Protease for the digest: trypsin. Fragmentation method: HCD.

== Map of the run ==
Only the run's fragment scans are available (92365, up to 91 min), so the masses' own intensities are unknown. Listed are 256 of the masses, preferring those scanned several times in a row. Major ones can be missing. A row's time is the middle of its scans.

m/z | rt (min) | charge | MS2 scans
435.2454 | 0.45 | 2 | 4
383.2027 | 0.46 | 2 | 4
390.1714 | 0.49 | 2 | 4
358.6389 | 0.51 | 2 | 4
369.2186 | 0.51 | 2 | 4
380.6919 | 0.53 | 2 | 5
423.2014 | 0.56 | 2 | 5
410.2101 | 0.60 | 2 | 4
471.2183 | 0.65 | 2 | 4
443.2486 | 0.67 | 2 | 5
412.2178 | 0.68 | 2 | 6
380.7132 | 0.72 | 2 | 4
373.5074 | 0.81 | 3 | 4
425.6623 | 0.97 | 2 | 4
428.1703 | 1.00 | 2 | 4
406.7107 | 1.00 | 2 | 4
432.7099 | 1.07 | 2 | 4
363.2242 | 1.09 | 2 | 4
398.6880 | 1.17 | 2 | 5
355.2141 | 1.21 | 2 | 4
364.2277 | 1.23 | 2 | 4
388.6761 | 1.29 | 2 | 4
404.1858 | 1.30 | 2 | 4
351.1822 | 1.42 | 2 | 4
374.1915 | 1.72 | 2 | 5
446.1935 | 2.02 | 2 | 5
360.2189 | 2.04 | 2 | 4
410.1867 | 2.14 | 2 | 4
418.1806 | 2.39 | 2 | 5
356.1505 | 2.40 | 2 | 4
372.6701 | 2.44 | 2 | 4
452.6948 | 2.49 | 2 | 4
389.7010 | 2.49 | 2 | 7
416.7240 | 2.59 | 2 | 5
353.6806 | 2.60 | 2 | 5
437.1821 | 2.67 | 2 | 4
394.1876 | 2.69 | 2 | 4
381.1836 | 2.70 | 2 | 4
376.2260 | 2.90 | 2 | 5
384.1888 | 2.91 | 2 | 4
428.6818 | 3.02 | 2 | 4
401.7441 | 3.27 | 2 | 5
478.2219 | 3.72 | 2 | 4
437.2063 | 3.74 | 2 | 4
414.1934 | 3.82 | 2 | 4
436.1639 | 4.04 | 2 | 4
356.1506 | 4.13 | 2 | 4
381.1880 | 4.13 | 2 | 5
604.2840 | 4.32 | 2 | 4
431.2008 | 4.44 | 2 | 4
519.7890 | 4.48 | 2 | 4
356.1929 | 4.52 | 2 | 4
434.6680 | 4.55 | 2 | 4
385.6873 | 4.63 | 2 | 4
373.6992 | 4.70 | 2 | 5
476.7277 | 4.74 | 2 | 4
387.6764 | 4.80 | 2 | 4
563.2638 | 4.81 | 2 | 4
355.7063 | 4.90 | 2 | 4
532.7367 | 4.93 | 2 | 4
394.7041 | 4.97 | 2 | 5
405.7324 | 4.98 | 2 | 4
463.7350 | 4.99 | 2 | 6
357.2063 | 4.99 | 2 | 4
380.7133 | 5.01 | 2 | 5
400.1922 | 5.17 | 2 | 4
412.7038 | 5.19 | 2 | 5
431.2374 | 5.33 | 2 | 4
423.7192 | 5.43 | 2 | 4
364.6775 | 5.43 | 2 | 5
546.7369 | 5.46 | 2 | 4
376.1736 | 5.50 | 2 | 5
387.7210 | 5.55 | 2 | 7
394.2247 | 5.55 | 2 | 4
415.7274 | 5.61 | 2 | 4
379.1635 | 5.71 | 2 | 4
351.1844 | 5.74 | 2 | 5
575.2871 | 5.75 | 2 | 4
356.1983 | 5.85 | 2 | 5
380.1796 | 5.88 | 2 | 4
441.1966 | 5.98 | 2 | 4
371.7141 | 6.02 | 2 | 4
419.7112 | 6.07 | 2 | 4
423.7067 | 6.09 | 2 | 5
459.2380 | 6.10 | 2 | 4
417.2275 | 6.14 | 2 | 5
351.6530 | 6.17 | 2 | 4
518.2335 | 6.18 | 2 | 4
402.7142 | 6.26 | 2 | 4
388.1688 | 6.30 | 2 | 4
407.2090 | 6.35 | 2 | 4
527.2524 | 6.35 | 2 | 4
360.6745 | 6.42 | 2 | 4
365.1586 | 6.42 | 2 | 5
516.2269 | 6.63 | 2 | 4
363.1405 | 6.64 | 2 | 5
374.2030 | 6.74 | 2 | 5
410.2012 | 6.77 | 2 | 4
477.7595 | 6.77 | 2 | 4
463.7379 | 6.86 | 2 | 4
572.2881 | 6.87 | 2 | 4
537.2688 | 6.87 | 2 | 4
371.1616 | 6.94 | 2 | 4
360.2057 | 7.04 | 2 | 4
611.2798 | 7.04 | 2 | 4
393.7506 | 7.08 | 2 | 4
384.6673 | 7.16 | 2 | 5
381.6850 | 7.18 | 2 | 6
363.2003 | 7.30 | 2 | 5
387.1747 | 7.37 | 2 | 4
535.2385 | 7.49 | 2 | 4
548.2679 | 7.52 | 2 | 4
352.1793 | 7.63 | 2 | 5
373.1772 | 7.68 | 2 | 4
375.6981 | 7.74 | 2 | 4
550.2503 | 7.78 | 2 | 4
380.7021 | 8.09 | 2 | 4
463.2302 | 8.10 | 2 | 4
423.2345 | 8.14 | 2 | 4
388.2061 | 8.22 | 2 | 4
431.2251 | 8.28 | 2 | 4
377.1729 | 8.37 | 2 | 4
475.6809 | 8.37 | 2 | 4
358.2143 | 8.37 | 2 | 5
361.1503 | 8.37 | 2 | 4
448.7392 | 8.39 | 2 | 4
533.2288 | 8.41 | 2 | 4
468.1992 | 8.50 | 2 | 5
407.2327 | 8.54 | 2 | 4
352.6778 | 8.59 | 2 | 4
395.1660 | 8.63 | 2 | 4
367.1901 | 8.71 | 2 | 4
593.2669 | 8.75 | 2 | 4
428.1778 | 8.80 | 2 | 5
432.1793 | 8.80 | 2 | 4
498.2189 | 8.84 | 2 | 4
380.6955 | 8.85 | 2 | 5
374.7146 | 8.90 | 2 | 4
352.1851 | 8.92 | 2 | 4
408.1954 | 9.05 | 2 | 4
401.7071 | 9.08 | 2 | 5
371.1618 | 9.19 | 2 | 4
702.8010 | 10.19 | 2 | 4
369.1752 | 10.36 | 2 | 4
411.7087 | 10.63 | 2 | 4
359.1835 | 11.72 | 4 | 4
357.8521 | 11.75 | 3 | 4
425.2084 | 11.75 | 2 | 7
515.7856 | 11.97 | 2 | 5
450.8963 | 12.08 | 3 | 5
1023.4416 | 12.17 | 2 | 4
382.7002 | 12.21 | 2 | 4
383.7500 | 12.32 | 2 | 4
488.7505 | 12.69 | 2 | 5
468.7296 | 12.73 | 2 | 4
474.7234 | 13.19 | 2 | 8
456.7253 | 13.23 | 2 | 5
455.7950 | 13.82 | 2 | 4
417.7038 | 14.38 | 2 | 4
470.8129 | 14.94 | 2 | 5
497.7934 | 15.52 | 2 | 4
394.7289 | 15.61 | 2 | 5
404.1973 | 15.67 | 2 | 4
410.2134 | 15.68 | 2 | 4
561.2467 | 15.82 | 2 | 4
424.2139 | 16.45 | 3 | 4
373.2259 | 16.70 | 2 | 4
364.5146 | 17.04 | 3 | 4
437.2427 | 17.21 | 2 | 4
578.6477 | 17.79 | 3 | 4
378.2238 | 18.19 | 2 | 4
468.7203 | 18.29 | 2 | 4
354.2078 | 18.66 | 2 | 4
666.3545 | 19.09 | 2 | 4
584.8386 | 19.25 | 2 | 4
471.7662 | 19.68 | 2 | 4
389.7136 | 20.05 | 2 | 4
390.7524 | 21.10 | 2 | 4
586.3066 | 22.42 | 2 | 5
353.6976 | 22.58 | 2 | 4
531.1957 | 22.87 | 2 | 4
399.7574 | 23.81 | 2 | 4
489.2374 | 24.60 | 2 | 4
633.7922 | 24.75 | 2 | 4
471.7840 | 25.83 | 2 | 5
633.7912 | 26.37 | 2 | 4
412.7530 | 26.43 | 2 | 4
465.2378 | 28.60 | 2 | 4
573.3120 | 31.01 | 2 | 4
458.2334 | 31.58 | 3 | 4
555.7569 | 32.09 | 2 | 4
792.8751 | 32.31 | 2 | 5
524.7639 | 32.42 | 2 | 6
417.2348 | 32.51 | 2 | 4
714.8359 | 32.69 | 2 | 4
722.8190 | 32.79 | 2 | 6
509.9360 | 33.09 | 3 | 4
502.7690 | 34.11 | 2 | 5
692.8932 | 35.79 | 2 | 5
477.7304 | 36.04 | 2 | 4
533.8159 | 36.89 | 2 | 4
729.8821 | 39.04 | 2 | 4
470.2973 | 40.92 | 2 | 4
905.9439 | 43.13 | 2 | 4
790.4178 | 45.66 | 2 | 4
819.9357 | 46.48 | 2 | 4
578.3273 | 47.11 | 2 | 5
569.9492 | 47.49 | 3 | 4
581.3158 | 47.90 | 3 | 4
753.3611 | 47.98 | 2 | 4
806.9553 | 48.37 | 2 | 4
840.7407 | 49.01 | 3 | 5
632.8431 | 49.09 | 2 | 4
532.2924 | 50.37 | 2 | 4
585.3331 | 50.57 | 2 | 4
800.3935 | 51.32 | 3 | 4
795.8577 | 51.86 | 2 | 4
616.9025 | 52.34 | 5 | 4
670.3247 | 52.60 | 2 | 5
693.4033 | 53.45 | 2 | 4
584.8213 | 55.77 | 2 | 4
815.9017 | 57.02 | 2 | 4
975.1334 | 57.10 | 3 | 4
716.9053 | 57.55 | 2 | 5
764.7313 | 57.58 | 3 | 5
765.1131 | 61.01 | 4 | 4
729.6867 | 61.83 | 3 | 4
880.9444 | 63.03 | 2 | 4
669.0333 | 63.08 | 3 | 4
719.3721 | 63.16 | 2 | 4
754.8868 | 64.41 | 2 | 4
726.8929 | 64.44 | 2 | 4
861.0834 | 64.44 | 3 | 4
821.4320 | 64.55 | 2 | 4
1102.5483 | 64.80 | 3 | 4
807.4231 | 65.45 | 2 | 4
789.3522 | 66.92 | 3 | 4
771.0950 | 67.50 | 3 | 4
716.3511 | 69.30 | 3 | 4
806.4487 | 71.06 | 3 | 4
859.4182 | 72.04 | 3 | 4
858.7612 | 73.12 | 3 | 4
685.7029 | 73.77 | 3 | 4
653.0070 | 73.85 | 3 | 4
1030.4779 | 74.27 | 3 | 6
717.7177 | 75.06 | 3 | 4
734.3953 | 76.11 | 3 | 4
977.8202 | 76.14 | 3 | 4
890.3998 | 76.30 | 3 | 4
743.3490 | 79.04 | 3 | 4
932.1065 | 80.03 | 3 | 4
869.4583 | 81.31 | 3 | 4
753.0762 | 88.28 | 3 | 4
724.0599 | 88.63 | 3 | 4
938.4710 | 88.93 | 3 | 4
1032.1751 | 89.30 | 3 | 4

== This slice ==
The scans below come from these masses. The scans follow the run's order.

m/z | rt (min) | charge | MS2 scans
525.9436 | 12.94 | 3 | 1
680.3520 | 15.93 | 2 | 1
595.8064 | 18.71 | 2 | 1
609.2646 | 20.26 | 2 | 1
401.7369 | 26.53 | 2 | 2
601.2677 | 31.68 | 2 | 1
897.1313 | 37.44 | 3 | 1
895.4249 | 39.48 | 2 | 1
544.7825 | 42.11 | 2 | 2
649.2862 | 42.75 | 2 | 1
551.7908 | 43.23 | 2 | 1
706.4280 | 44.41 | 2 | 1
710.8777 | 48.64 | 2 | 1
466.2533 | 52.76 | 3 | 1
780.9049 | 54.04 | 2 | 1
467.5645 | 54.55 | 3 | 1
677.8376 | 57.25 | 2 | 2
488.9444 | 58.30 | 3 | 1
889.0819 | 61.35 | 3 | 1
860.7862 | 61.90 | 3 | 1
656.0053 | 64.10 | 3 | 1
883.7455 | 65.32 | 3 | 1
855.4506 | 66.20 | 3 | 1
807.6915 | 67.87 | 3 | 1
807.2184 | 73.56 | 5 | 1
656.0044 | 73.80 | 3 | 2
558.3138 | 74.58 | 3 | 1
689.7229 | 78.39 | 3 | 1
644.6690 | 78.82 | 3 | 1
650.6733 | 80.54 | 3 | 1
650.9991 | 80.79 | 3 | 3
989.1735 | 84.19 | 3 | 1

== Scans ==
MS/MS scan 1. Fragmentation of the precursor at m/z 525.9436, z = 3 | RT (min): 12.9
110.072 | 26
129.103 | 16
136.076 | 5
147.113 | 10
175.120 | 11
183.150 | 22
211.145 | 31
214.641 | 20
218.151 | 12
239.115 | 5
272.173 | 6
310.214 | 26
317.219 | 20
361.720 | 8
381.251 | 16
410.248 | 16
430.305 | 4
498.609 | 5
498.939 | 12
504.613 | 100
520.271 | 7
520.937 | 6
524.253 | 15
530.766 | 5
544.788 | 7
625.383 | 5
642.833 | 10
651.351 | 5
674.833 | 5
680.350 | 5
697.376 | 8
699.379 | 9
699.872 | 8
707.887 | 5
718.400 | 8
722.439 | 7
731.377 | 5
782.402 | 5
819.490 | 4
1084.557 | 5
Peaks accounted for:
504.613 → prec-CH4SO 3+
211.145 → b2
183.150 → a2
214.641 → y3 2+
175.120 → y1
718.400 → b8-CH4SO
697.376 → y6
520.271 → prec-NH3 3+
272.173 → y2
1084.557 → b12-CH4SO
680.350 → y6-NH3
731.377 → y14-NH3 2+
782.402 → b8
674.833 → y13-NH3 2+
Top candidate: PLGRPM[Oxidation]GGPPGDRPR (highly likely)

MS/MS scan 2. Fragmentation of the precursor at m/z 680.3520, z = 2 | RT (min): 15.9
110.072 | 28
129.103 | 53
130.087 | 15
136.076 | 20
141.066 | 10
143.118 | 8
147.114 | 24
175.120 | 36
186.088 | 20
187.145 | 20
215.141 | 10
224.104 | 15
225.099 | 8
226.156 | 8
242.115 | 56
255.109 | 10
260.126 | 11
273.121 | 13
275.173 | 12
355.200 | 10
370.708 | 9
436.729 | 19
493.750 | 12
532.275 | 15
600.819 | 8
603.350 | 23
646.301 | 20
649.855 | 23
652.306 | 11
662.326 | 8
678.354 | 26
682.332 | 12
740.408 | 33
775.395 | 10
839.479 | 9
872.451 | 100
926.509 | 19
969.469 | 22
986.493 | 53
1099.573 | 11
Peaks accounted for:
872.451 → y7
242.115 → b3-H2O
986.493 → y8
175.120 → y1
969.469 → y8-NH3
187.145 → internal TI-CO
436.729 → y7 2+
532.275 → y4
493.750 → y8 2+
1099.573 → y9
260.126 → b3
215.141 → internal TI
355.200 → b4-H2O
775.395 → y6
141.066 → b2-H2O
226.156 → internal PK
600.819 → y10 2+
Top candidate: GTTINPKDEVER at M+1 (almost certain)

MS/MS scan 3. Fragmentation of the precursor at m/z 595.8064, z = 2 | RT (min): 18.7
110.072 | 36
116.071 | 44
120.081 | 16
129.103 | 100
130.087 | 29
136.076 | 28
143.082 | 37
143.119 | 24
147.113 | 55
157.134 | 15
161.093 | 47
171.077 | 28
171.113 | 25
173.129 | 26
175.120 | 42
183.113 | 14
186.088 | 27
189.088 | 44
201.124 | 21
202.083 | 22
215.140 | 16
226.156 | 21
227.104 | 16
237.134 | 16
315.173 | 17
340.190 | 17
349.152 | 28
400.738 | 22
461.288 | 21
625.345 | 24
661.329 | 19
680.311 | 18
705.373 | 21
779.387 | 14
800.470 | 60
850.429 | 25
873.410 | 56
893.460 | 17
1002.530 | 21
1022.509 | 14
Peaks accounted for:
129.103 → y1-H2O
800.470 → y6
147.113 → y1
161.093 → a2
189.088 → b2
130.087 → y1-NH3
171.077 → b2-H2O
400.738 → y6 2+
461.288 → y3
1002.530 → y8
340.190 → internal PEI
Top candidate: STSDPEIWKK (highly likely)

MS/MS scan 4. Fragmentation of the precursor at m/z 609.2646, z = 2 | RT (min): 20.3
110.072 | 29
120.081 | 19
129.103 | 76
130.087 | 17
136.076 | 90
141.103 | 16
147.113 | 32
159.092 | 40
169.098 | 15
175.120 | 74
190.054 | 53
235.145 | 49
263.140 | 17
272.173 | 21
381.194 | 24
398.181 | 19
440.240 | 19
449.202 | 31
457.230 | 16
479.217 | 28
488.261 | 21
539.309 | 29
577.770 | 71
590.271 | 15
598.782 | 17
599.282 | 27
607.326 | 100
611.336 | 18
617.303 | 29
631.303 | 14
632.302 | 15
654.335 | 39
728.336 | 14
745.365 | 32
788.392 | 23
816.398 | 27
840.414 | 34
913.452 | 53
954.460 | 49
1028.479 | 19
Peaks accounted for:
175.120 → y1
190.054 → b1
913.452 → y8
745.365 → y6
617.303 → y5
816.398 → y7
488.261 → y4
1028.479 → y9
457.230 → y8 2+
728.336 → y6-NH3
Top candidate: [Acetyl]-M[Oxidation]DPAQEAQNR (almost certain)

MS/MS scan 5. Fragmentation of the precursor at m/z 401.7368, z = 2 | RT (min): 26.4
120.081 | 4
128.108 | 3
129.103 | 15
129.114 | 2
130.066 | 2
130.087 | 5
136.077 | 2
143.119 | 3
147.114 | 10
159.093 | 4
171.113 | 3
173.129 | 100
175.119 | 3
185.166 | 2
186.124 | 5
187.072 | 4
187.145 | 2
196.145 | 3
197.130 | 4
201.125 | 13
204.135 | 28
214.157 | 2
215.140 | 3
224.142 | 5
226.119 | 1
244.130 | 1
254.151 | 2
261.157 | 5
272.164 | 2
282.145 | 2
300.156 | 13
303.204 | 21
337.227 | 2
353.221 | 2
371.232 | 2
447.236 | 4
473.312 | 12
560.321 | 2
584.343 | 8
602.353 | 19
Peaks accounted for:
173.129 → a2
204.135 → y2
303.204 → y3
602.353 → y6
129.103 → y1-H2O
300.156 → internal LEG
201.125 → b2
473.312 → y5
147.114 → y1
584.343 → y6-H2O
186.124 → y2-H2O
130.087 → y1-NH3
187.072 → internal EG
171.113 → internal GI
143.119 → internal GI-CO
282.145 → internal LEG-H2O
Top candidate: SLEGIVGK (almost certain)

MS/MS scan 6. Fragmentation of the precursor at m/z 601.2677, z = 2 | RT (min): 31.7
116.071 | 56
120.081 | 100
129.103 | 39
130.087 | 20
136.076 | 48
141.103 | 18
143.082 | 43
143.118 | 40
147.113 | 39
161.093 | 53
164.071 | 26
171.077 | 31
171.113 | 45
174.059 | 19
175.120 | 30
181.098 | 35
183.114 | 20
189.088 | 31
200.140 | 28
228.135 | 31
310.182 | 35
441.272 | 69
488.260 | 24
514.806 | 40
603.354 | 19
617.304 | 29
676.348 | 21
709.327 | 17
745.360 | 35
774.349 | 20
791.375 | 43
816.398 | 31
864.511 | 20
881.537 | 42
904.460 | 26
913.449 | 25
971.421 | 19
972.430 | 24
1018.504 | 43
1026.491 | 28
Against scan 4, the neutral mass is about 15.99 Da lighter. Shared peaks include that scan's y1, y4, y5, y6, y7 and y8. Moved by the same mass: that scan's b1 to 174.059.
Peaks accounted for:
745.360 → y6
816.398 → y7
175.120 → y1
617.304 → y5
913.449 → y8
488.260 → y4
174.059 → b1
Top candidate: [Acetyl]-MDPAQEAQNR (highly likely)

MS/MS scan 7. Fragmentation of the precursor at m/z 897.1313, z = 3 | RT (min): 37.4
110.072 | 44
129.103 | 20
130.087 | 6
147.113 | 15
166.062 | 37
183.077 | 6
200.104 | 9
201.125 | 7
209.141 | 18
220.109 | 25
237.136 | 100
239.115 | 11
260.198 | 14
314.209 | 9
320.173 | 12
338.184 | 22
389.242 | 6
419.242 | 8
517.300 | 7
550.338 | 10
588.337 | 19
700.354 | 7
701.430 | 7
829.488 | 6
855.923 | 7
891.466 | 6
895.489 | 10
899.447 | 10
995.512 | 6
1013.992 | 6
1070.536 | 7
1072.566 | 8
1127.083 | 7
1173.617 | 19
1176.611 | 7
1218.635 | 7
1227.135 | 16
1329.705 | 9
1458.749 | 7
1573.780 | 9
Peaks accounted for: no ion series assigned
Top candidate: unknown

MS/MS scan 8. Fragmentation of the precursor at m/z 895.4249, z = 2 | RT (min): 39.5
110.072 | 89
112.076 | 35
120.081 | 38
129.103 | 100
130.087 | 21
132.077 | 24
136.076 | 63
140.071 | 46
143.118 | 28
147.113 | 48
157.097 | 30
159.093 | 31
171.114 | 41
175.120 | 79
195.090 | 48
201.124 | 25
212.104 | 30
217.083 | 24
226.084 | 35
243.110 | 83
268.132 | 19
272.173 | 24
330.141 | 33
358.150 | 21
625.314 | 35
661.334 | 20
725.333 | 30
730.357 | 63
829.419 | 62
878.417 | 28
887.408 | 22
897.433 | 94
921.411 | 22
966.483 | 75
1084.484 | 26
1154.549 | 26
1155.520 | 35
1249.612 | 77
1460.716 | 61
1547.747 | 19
Peaks accounted for:
110.072 → immonium H
243.110 → b2
175.120 → y1
1249.612 → y10
966.483 → y8
136.076 → immonium Y
730.357 → y6
829.419 → y7
1460.716 → y12
120.081 → immonium F
226.084 → b2-NH3
625.314 → y10 2+
330.141 → b3
159.093 → immonium W
212.104 → internal PN
1547.747 → y13
Top candidate: NQSPNPWHVSFSYAR (almost certain)

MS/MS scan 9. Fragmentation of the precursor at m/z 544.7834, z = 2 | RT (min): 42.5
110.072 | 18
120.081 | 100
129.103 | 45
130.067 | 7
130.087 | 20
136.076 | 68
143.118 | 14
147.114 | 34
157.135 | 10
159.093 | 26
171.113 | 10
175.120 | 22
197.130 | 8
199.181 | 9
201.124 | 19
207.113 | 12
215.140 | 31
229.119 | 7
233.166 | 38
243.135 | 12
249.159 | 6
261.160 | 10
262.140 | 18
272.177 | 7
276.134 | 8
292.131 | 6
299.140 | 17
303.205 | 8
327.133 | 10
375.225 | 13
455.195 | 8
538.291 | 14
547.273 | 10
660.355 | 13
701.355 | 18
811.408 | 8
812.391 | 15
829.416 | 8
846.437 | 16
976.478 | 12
Peaks accounted for:
129.103 → y1-H2O
147.114 → y1
215.140 → a2
159.093 → immonium W
130.087 → y1-NH3
846.437 → y7
660.355 → y6
243.135 → b2
547.273 → y5
303.205 → y3
829.416 → y7-NH3
Top candidate: LEWIEDGVK (highly likely); else LEWLEDGVK (less likely)

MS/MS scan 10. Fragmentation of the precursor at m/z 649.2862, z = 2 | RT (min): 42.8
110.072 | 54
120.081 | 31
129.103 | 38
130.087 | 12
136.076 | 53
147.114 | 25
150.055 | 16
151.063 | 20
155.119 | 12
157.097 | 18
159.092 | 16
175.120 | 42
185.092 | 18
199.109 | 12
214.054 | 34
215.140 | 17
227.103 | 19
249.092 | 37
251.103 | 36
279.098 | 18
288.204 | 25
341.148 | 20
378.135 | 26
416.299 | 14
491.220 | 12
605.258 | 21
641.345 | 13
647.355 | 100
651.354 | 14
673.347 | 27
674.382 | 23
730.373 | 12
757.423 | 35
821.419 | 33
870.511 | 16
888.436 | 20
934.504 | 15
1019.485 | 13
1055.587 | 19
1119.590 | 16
Peaks accounted for:
110.072 → immonium H
136.076 → immonium Y
175.120 → y1
251.103 → a2
120.081 → immonium F
888.436 → y7
279.098 → b2
1019.485 → y8
Top candidate: DYMDFVQSHR (less likely)

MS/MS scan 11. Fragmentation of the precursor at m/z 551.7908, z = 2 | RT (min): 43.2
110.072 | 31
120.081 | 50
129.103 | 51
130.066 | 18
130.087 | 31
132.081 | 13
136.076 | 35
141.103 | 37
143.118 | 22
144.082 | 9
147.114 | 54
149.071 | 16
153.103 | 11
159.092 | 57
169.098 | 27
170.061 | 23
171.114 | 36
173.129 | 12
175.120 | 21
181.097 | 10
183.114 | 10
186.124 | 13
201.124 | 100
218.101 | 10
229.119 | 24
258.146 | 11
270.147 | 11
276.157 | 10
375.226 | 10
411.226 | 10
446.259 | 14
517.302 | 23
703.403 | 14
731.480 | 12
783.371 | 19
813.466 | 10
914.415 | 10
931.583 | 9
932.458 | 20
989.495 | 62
Peaks accounted for:
989.495 → y11
147.114 → y1
129.103 → y1-H2O
171.114 → b2
130.087 → y1-NH3
517.302 → y5
143.118 → a2
446.259 → y4
703.403 → y7
153.103 → b2-H2O
258.146 → y2-H2O
276.157 → y2
375.226 → y3
Top candidate: IGGGDSVAAVEK (almost certain)

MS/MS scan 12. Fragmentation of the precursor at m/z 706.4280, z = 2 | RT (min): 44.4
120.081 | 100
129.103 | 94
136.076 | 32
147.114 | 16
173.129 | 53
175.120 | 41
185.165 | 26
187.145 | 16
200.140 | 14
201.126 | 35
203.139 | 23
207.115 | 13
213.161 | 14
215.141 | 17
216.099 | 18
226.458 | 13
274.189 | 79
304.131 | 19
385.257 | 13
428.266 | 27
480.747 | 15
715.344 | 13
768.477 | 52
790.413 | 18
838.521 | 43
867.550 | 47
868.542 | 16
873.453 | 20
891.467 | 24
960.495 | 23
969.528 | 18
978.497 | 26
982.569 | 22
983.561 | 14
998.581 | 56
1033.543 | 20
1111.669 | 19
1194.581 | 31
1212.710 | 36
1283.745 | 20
Peaks accounted for:
998.581 → y9
768.477 → y7
867.550 → y8
175.120 → y1
1212.710 → y11
1283.745 → y12
1111.669 → y10
200.140 → b2
385.257 → y3
Top candidate: KATLMVGNVLPLR (almost certain)

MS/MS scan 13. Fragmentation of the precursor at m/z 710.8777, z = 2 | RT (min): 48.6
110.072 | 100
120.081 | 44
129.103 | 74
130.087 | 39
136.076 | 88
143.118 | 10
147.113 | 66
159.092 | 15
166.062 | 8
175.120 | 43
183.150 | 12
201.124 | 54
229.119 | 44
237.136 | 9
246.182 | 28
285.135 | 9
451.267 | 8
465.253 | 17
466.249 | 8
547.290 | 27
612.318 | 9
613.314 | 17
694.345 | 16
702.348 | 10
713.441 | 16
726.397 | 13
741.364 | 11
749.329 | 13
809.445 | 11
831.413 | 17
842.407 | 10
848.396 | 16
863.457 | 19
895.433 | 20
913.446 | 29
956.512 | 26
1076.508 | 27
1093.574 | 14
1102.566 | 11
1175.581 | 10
Peaks accounted for:
110.072 → immonium H
136.076 → immonium Y
129.103 → y1-H2O
147.113 → y1
201.124 → a2
120.081 → immonium F
229.119 → b2
130.087 → y1-NH3
913.446 → b8
246.182 → y2
547.290 → y9 2+
1076.508 → b9
956.512 → y8
895.433 → b8-H2O
465.253 → b4
1093.574 → y9
809.445 → y7
741.364 → b6
842.407 → b7
1175.581 → b10
285.135 → internal HF
237.136 → internal VH
612.318 → b5
Top candidate: DLVHFETAYVVK (almost certain)

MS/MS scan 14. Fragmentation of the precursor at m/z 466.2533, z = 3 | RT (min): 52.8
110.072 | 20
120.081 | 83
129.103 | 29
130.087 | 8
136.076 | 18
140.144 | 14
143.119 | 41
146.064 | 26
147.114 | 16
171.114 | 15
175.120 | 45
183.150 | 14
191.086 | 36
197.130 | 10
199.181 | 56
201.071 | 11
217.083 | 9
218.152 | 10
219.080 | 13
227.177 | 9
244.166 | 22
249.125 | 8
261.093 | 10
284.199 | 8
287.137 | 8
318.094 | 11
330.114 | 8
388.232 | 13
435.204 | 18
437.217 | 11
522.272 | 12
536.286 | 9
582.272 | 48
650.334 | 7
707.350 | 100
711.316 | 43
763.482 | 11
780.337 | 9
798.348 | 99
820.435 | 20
Peaks accounted for:
120.081 → immonium F
129.103 → y1-H2O
244.166 → y2
110.072 → immonium H
147.114 → y1
437.217 → b4
536.286 → b5
130.087 → y1-NH3
Top candidate: ALHDVFELDLPK (more likely than not)

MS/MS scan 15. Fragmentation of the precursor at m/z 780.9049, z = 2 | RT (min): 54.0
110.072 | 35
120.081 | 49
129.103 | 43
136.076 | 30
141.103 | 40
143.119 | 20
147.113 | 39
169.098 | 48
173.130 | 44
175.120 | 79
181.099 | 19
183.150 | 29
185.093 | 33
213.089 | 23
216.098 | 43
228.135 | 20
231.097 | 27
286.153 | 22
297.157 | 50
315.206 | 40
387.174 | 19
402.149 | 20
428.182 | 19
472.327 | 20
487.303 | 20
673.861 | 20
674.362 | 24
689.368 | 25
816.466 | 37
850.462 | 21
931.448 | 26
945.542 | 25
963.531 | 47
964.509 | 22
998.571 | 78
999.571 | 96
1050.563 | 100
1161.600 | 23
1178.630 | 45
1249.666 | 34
Peaks accounted for:
1050.563 → y9
175.120 → y1
297.157 → internal PAQ
120.081 → immonium F
963.531 → y8
1178.630 → y10
816.466 → y7
1249.666 → y11
674.362 → y12 2+ M+1
1161.600 → y10-NH3
673.861 → y12 2+
472.327 → y4
Top candidate: VDPAQSFNTEALLR (almost certain)

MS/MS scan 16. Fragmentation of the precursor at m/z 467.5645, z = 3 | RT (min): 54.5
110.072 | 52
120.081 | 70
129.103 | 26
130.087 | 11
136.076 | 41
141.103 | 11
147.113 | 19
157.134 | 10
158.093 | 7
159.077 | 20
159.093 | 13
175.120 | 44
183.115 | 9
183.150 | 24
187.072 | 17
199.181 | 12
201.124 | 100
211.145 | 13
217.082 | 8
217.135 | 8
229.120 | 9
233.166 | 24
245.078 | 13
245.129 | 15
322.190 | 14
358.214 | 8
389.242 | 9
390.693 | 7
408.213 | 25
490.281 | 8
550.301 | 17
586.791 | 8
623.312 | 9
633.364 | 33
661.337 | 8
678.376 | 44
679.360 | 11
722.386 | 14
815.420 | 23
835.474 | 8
Peaks accounted for:
201.124 → a2
120.081 → immonium F
110.072 → immonium H
175.120 → y1
408.213 → y6 2+
815.420 → y6
550.301 → y4
245.078 → internal DE
229.120 → b2
217.082 → internal DE-CO
661.337 → y5-NH3
586.791 → y9 2+
158.093 → y1-NH3
Top candidate: DLDEIHQFLDR (highly likely)

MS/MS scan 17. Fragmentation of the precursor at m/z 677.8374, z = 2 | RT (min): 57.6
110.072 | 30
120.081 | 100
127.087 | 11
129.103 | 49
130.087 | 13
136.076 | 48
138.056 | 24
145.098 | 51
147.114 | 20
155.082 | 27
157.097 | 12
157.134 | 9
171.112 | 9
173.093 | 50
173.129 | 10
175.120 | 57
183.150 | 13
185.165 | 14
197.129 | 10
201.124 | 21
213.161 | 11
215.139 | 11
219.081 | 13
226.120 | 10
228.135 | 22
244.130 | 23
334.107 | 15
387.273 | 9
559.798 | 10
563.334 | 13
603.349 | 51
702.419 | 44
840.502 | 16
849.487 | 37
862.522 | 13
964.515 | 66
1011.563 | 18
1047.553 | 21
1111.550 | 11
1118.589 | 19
Peaks accounted for:
120.081 → immonium F
964.515 → y8
175.120 → y1
603.349 → y5
145.098 → a2
173.093 → b2
702.419 → y6
849.487 → y7
155.082 → b2-H2O
244.130 → b3
1047.553 → y9-CH4SO
1118.589 → y10-CH4SO
334.107 → internal AM[Oxidation]D
185.165 → internal LV-CO
219.081 → internal AM[Oxidation]
1111.550 → y9
213.161 → internal LV
226.120 → b3-H2O
387.273 → y3
Top candidate: TAAM[Oxidation]DFVSELVR (almost certain)

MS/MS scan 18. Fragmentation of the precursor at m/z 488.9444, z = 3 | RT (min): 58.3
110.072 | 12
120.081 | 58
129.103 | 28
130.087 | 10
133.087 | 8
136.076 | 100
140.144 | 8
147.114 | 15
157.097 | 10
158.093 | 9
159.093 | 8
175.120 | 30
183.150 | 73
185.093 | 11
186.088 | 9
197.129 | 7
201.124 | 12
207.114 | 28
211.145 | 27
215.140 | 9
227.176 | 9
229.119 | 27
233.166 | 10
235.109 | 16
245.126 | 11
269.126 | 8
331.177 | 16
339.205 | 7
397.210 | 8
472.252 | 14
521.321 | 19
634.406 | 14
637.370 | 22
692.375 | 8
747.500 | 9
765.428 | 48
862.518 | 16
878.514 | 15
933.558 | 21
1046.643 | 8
Peaks accounted for:
136.076 → immonium Y
183.150 → internal PL-CO
120.081 → immonium F
129.103 → y1-H2O
207.114 → a2
211.145 → internal PL
229.119 → internal DL
933.558 → y8
521.321 → y4
235.109 → b2
862.518 → y7
147.114 → y1
634.406 → y5
201.124 → internal DL-CO
185.093 → internal SP
130.087 → y1-NH3
157.097 → internal SP-CO
227.176 → internal LL
397.210 → internal PLAD
1046.643 → y9
Top candidate: YASPLADLLAFRK (almost certain)

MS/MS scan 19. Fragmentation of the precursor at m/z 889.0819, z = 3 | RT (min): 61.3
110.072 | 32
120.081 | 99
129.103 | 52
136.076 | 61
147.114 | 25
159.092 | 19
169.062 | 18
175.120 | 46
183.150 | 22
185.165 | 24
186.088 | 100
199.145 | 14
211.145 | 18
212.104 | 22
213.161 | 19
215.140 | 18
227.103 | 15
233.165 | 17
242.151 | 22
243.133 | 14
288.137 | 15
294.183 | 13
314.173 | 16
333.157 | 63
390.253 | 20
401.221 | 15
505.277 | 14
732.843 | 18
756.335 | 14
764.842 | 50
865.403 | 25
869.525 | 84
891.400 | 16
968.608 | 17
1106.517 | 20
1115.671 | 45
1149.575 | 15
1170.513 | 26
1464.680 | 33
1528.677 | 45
Peaks accounted for:
186.088 → b2
120.081 → immonium F
333.157 → b3
136.076 → immonium Y
764.842 → y14 2+
175.120 → y1
1528.677 → y14
1464.680 → y14-CH4SO
1170.513 → y11
865.403 → y8
212.104 → internal PN
242.151 → internal LQ
1106.517 → y11-CH4SO
169.062 → b2-NH3
732.843 → y14-CH4SO 2+
215.140 → internal LE-CO
314.173 → internal LEA
505.277 → y4
756.335 → y14-NH3 2+
243.133 → internal LE
Top candidate: ANFLEALQSYPNFGTM[Oxidation]GSTDDSKR (highly likely)

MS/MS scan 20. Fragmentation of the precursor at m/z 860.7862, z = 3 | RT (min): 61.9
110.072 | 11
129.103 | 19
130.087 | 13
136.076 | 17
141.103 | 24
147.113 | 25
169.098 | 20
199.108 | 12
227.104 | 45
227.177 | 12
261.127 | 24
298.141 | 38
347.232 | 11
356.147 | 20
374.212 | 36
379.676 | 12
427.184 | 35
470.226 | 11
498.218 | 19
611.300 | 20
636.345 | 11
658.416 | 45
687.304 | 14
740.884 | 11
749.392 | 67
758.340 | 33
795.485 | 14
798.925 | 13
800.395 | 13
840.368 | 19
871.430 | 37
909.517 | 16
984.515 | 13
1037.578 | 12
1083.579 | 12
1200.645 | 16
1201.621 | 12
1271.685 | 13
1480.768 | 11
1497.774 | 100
Peaks accounted for:
1497.774 → y13
749.392 → y13 2+
227.104 → internal PE
658.416 → y6
298.141 → b3
871.430 → b8
374.212 → internal LM[Oxidation]I
427.184 → b4
758.340 → b7
147.113 → y1
141.103 → a2
261.127 → internal LM[Oxidation]
169.098 → b2
356.147 → internal PEE
611.300 → b6
498.218 → b5
129.103 → y1-H2O
136.076 → immonium Y
909.517 → y8
1200.645 → y10
687.304 → internal PEEALM[Oxidation]
984.515 → b9
130.087 → y1-NH3
798.925 → y14 2+
1271.685 → y11
1037.578 → y9
199.108 → internal PT
227.177 → internal IL
1083.579 → b10
347.232 → y3
740.884 → y13-NH3 2+
636.345 → y11 2+
110.072 → immonium H
470.226 → a5
Top candidate: APEEALM[Oxidation]ILVPEAYQNHPTLSIK (almost certain)

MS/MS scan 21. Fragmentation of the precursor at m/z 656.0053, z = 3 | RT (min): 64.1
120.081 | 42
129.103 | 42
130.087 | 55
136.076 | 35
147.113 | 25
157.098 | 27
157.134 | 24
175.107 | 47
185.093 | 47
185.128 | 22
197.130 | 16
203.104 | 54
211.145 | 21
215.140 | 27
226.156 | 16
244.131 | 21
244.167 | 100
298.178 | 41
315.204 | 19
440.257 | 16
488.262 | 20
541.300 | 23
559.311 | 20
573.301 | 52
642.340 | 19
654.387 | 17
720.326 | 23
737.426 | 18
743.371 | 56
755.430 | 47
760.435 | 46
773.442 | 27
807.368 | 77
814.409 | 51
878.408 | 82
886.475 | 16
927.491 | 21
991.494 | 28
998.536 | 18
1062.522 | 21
Peaks accounted for:
244.167 → y2
878.408 → y9
807.368 → y8
743.371 → y8-CH4SO
130.087 → y1-NH3
203.104 → b2
573.301 → y6
814.409 → y9-CH4SO
755.430 → b8-H2O
185.093 → b2-H2O
175.107 → a2
129.103 → y1-H2O
298.178 → b3-H2O
991.494 → y10
215.140 → internal TL
773.442 → b8
147.113 → y1
157.134 → internal AL-CO
541.300 → b6-H2O
185.128 → internal AL
1062.522 → y11
244.131 → internal TAA
927.491 → y10-CH4SO
559.311 → b6
315.204 → y3
998.536 → y11-CH4SO
654.387 → b7-H2O
886.475 → b9-H2O
197.130 → internal TL-H2O
226.156 → y2-H2O
Top candidate: TTLTAALTMALASM[Oxidation]GNSAPK (almost certain)

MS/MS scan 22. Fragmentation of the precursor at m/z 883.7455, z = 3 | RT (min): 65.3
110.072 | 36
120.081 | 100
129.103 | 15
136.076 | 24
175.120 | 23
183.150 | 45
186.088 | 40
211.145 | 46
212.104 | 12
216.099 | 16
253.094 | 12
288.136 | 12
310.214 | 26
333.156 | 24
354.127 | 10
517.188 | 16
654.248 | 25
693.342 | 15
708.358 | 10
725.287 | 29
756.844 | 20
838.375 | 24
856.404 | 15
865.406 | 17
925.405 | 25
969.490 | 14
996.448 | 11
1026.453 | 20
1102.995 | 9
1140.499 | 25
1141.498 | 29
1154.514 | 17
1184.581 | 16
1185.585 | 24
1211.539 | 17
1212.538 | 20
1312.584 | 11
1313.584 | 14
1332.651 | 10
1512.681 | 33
Relative to scan 19, this peptide measures about 16.01 Da lighter. Recurring here: scan 19's b2, b3, y1 and y8. Shifted by that mass, divided by the ion's charge: scan 19's y11 to 1154.514, y14 to 1512.681, y14 2+ to 756.844.
Peaks accounted for:
120.081 → immonium F
186.088 → b2
1512.681 → y14
838.375 → y15 2+
136.076 → immonium Y
333.156 → b3
175.120 → y1
756.844 → y14 2+
1154.514 → y11
865.406 → y8
996.448 → y9
Top candidate: ANFLEALQSYPNFGTMGSTDDSKR (highly likely)

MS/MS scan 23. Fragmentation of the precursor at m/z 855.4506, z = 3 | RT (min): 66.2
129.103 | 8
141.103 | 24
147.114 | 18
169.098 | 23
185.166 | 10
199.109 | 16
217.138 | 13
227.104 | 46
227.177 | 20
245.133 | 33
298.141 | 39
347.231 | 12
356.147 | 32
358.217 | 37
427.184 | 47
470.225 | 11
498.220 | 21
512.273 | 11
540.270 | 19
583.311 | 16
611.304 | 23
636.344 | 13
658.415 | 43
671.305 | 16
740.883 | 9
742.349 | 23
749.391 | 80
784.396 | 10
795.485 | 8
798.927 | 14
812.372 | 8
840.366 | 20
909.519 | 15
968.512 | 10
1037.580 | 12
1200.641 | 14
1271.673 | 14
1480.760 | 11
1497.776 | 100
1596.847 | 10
Against scan 20, this peptide measures about 16.01 Da lighter. Shared peaks include that scan's y8, y9, y10, y11, y11 2+, y13, y13 2+ and y14 2+. Moved by the same mass: that scan's b7 to 742.349, b9 to 968.512.
Peaks accounted for:
1497.776 → y13
749.391 → y13 2+
427.184 → b4
227.104 → internal PE
658.415 → y6
298.141 → b3
358.217 → internal LMI
245.133 → internal LM
356.147 → internal PEE
141.103 → a2
742.349 → b7
169.098 → b2
611.304 → b6
498.220 → b5
227.177 → internal IL
540.270 → internal PEEAL
147.114 → y1
583.311 → a6
199.109 → internal PT
671.305 → internal PEEALM
909.519 → y8
798.927 → y14 2+
1200.641 → y10
1271.673 → y11
217.138 → internal LM-CO
636.344 → y11 2+
347.231 → y3
1037.580 → y9
1480.760 → y13-NH3
470.225 → a5
968.512 → b9
1596.847 → y14
740.883 → y13-NH3 2+
129.103 → y1-H2O
Top candidate: APEEALMILVPEAYQNHPTLSIK (almost certain)

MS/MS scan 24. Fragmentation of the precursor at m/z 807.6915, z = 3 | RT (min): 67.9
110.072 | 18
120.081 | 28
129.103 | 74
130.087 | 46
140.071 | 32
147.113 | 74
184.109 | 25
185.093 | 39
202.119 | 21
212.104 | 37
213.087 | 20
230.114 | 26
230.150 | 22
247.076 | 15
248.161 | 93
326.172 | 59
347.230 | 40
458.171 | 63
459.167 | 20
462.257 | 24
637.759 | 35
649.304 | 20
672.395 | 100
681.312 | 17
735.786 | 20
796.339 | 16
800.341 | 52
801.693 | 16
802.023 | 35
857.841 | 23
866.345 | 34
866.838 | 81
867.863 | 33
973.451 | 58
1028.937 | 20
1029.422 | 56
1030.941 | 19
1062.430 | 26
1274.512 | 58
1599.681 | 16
Peaks accounted for:
672.395 → y6
248.161 → y2
866.838 → b14-NH3 2+
129.103 → y1-H2O
147.113 → y1
458.171 → b4-H2O
326.172 → internal DPL
973.451 → y16 2+
1029.422 → b17-NH3 2+
130.087 → y1-NH3
347.230 → y3
212.104 → b2-H2O
802.023 → prec-NH3 3+
866.345 → b14-H2O 2+
120.081 → immonium F
230.114 → b2
462.257 → y4
230.150 → y2-H2O
202.119 → a2
213.087 → b2-NH3
735.786 → b12-NH3 2+
110.072 → immonium H
801.693 → prec-H2O 3+
247.076 → internal MD
Top candidate: QTMDPDHEDRFDFDPLDVTK (highly likely)

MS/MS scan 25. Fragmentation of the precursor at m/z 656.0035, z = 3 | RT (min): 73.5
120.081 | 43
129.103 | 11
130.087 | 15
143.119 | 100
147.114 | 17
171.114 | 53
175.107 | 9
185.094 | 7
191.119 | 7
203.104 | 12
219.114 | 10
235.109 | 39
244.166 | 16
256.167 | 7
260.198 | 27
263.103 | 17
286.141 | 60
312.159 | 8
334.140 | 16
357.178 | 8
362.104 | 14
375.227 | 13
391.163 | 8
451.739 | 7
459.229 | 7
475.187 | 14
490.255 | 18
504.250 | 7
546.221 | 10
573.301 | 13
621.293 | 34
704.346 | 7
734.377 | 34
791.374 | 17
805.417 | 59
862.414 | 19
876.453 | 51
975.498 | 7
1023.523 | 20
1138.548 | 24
The same precursor as scan 21, but 9 min later. A modification may sit on another residue here, which would move the fragments between the two sites. Recurring here: that scan's b2, y1, y2 and y6.
Peaks accounted for:
862.414 → y9
791.374 → y8
147.114 → y1
244.166 → y2
130.087 → y1-NH3
573.301 → y6
203.104 → b2
129.103 → y1-H2O
175.107 → a2
975.498 → y10
185.094 → b2-H2O
704.346 → y7
Top candidate: TTLTAALTM[Oxidation]ALASMGNSAPK (highly likely)
Probably mixed in: GLDFAALMDDIK [z=2] - b2 171.114, y2 260.198, b3 286.141, y3 375.227, y4 490.255, b5 504.250, y5 621.293, y6 734.377, y7 805.417, y8 876.453, y9 1023.523, y10 1138.548

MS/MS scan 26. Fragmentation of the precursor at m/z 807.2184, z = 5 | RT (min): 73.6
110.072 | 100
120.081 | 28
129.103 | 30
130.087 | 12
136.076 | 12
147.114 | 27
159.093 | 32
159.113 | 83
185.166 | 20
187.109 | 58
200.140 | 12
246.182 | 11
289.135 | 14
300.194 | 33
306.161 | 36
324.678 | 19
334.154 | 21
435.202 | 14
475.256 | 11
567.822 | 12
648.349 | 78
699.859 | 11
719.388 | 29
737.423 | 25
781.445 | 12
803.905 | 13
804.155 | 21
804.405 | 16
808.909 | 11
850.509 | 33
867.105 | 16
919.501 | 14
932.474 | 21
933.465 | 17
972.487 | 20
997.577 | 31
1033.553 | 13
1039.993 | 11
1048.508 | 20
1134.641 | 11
Peaks accounted for:
110.072 → immonium H
159.113 → a2
648.349 → y5
187.109 → b2
300.194 → b3
719.388 → y6
120.081 → immonium F
324.678 → y5 2+
919.501 → y8
1033.553 → y9
136.076 → immonium Y
475.256 → internal LVDF
Top candidate: SVLVDFLVGAGIKPTSIVSYNHLGNNDGMNLSAPQTFR (about even)

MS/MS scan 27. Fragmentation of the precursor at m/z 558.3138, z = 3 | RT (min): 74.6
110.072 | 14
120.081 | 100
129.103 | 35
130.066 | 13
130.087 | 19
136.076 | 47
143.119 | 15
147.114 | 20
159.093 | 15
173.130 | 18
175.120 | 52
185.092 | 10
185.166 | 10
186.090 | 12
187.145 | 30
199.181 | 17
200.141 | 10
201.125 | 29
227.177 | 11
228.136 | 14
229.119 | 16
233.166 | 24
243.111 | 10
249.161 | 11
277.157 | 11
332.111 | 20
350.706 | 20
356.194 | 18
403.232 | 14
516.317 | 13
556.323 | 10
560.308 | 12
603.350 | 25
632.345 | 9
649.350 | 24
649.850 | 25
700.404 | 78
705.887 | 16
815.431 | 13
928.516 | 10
Peaks accounted for:
700.404 → y6
175.120 → y1
136.076 → immonium Y
603.350 → y5
350.706 → y6 2+
356.194 → b4
403.232 → y3
228.136 → b2
815.431 → y7
516.317 → y4
928.516 → y8
200.141 → a2
243.111 → internal NAG
632.345 → b6
Top candidate: INAGIYLLDPSILDR (almost certain)

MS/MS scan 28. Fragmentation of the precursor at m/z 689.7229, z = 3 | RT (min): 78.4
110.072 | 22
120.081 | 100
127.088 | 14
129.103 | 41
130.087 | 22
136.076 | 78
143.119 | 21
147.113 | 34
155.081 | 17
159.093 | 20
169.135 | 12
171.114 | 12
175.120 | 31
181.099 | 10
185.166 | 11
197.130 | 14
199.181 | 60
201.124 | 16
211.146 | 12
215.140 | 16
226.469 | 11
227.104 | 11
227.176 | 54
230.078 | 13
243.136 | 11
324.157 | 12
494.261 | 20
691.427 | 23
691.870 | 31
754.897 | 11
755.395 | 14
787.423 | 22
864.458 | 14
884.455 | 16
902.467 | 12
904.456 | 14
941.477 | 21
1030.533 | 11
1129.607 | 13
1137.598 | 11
Peaks accounted for:
120.081 → immonium F
199.181 → a2
227.176 → b2
129.103 → y1-H2O
147.113 → y1
130.087 → y1-NH3
941.477 → y9
494.261 → internal PPELG
884.455 → y8
201.124 → y2-NH3
864.458 → y17 2+
324.157 → internal PPE
1137.598 → y11
Top candidate: LIIPPELGPPVGPSTFFSAK (highly likely)

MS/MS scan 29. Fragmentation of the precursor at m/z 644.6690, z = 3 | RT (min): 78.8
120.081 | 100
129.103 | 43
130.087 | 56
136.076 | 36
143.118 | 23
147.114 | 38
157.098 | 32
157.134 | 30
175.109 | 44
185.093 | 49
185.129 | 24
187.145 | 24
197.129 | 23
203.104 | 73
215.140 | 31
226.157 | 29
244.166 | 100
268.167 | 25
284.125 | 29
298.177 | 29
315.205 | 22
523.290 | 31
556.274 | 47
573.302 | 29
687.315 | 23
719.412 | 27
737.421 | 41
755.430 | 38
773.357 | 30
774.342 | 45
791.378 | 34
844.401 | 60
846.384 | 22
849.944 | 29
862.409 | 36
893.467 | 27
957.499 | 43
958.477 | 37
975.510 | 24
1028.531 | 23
Compared with scan 25, the neutral mass is about 34.00 Da lighter. Shared peaks include scan 25's b2, y1, y2, y6, y8, y9 and y10.
Peaks accounted for:
244.166 → y2
203.104 → b2
844.401 → y9-H2O
130.087 → y1-NH3
185.093 → b2-H2O
556.274 → y6-NH3
774.342 → y8-NH3
175.109 → a2
129.103 → y1-H2O
957.499 → b10
737.421 → b8-H2O
147.114 → y1
755.430 → b8
958.477 → y10-NH3
862.409 → y9
791.378 → y8
523.290 → b6-H2O
215.140 → internal TL
773.357 → y8-H2O
157.134 → internal AL-CO
573.302 → y6
298.177 → b3-H2O
226.157 → y2-H2O
268.167 → internal LT[Dehydrated]A
975.510 → y10
187.145 → internal TL-CO
185.129 → internal AL
197.129 → internal LT[Dehydrated]
687.315 → y7-NH3
1028.531 → y11-H2O
315.205 → y3
Top candidate: TTLT[Dehydrated]AALTMALASMGNSAPK (about even); else T[Dehydrated]TLTAALTMALASMGNSAPK (less likely); else TT[Dehydrated]LTAALTMALASMGNSAPK (less likely); else TTLTAALT[Dehydrated]MALASMGNSAPK (less likely)

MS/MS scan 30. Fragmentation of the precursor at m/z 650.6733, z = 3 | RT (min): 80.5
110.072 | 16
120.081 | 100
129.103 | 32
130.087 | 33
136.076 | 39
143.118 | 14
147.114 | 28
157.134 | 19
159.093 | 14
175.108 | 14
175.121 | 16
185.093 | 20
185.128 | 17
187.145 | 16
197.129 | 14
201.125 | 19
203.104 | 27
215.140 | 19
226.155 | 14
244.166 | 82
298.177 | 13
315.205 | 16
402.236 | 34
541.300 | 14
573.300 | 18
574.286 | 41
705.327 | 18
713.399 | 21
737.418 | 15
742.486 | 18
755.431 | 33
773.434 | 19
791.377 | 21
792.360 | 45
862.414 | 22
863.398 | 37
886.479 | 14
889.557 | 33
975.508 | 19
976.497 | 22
Against scan 25, this peptide measures about 15.99 Da lighter. Recurring here: scan 25's b2, y1, y2, y6, y8 and y9.
Peaks accounted for:
244.166 → y2
402.236 → y4
755.431 → b8-H2O
130.087 → y1-NH3
129.103 → y1-H2O
147.114 → y1
203.104 → b2
862.414 → y9
791.377 → y8
185.093 → b2-H2O
157.134 → internal AL-CO
773.434 → b8
215.140 → internal TL
975.508 → b10
573.300 → y6
185.128 → internal AL
315.205 → y3
187.145 → internal TL-CO
541.300 → b6-H2O
197.129 → internal TL-H2O
886.479 → b9-H2O
226.155 → y2-H2O
175.108 → a2
298.177 → b3-H2O
Top candidate: TTLTAALTMALASMGNSAPK (almost certain)

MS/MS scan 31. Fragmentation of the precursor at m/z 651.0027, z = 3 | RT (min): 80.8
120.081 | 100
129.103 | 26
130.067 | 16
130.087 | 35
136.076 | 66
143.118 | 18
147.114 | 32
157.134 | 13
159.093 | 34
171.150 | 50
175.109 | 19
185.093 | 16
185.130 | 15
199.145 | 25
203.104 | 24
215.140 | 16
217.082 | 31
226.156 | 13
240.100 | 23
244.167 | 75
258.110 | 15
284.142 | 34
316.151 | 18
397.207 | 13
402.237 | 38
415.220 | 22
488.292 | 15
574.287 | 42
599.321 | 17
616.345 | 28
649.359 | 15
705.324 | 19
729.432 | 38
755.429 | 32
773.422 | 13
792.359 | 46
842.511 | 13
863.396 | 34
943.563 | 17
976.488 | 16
Compared with scan 30, the neutral mass is about 0.99 Da heavier. Recurring here: scan 30's b2, y1, y2 and y4. Shifted by that mass: scan 30's y6 to 574.287, y8 to 792.359, y9 to 863.396.
Peaks accounted for:
244.167 → y2
792.359 → y8
574.287 → y6
402.237 → y4
130.087 → y1-NH3
863.396 → y9
755.429 → b8-H2O
147.114 → y1
129.103 → y1-H2O
203.104 → b2
705.324 → y7
175.109 → a2
185.093 → b2-H2O
976.488 → y10
226.156 → y2-H2O
Top candidate: TTLTAALTMALASMGN[Deamidated]SAPK (highly likely)

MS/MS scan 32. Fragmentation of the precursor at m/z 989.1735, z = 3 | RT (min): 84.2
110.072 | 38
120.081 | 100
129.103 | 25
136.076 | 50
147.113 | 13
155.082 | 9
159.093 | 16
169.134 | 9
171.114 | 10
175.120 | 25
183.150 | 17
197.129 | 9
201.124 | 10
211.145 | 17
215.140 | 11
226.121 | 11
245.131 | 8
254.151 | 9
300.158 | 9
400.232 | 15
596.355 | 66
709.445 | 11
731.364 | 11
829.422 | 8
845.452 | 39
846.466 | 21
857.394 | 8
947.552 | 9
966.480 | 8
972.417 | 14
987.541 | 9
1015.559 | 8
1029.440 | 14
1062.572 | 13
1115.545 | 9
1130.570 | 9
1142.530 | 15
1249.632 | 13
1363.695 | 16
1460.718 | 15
Peaks accounted for:
120.081 → immonium F
596.355 → y5
110.072 → immonium H
175.120 → y1
183.150 → internal IP-CO
211.145 → internal IP
1363.695 → y12
159.093 → immonium W
400.232 → y3
1142.530 → b10
972.417 → b8
1029.440 → b9
1062.572 → y9
709.445 → y6
226.121 → internal PQ
201.124 → internal SL
171.114 → internal GI
947.552 → y8
169.134 → internal PV-CO
197.129 → internal PV
857.394 → b7
Top candidate: RGDNEWVDGIFSLIDSVDTHIPVPQR (highly likely)

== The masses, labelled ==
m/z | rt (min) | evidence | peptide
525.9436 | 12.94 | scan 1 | PLGRPM[Oxidation]GGPPGDRPR
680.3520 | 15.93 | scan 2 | GTTINPKDEVER at M+1
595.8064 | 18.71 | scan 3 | STSDPEIWKK
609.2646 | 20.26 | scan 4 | [Acetyl]-M[Oxidation]DPAQEAQNR
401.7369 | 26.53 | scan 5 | SLEGIVGK
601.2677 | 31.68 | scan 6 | [Acetyl]-MDPAQEAQNR
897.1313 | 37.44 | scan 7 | no label
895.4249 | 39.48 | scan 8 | NQSPNPWHVSFSYAR
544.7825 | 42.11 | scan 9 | LEWIEDGVK
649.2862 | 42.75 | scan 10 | DYMDFVQSHR (only a guess)
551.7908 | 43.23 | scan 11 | IGGGDSVAAVEK
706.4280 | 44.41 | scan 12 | KATLMVGNVLPLR
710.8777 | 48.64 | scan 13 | DLVHFETAYVVK
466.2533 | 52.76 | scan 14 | ALHDVFELDLPK (uncertain)
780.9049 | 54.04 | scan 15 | VDPAQSFNTEALLR
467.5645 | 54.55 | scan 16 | DLDEIHQFLDR
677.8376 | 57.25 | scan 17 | TAAM[Oxidation]DFVSELVR
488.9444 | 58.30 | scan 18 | YASPLADLLAFRK
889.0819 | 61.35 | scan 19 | ANFLEALQSYPNFGTM[Oxidation]GSTDDSKR
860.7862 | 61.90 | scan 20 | APEEALM[Oxidation]ILVPEAYQNHPTLSIK
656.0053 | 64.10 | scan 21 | TTLTAALTMALASM[Oxidation]GNSAPK
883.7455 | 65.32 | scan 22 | ANFLEALQSYPNFGTMGSTDDSKR
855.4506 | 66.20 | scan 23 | APEEALMILVPEAYQNHPTLSIK
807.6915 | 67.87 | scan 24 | QTMDPDHEDRFDFDPLDVTK
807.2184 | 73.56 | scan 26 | SVLVDFLVGAGIKPTSIVSYNHLGNNDGMNLSAPQTFR (uncertain)
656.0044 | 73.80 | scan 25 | TTLTAALTM[Oxidation]ALASMGNSAPK
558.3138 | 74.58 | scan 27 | INAGIYLLDPSILDR
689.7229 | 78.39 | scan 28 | LIIPPELGPPVGPSTFFSAK
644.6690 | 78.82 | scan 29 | TTLT[Dehydrated]AALTMALASMGNSAPK (site uncertain)
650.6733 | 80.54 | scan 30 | TTLTAALTMALASMGNSAPK
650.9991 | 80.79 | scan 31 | TTLTAALTMALASMGN[Deamidated]SAPK
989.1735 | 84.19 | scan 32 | RGDNEWVDGIFSLIDSVDTHIPVPQR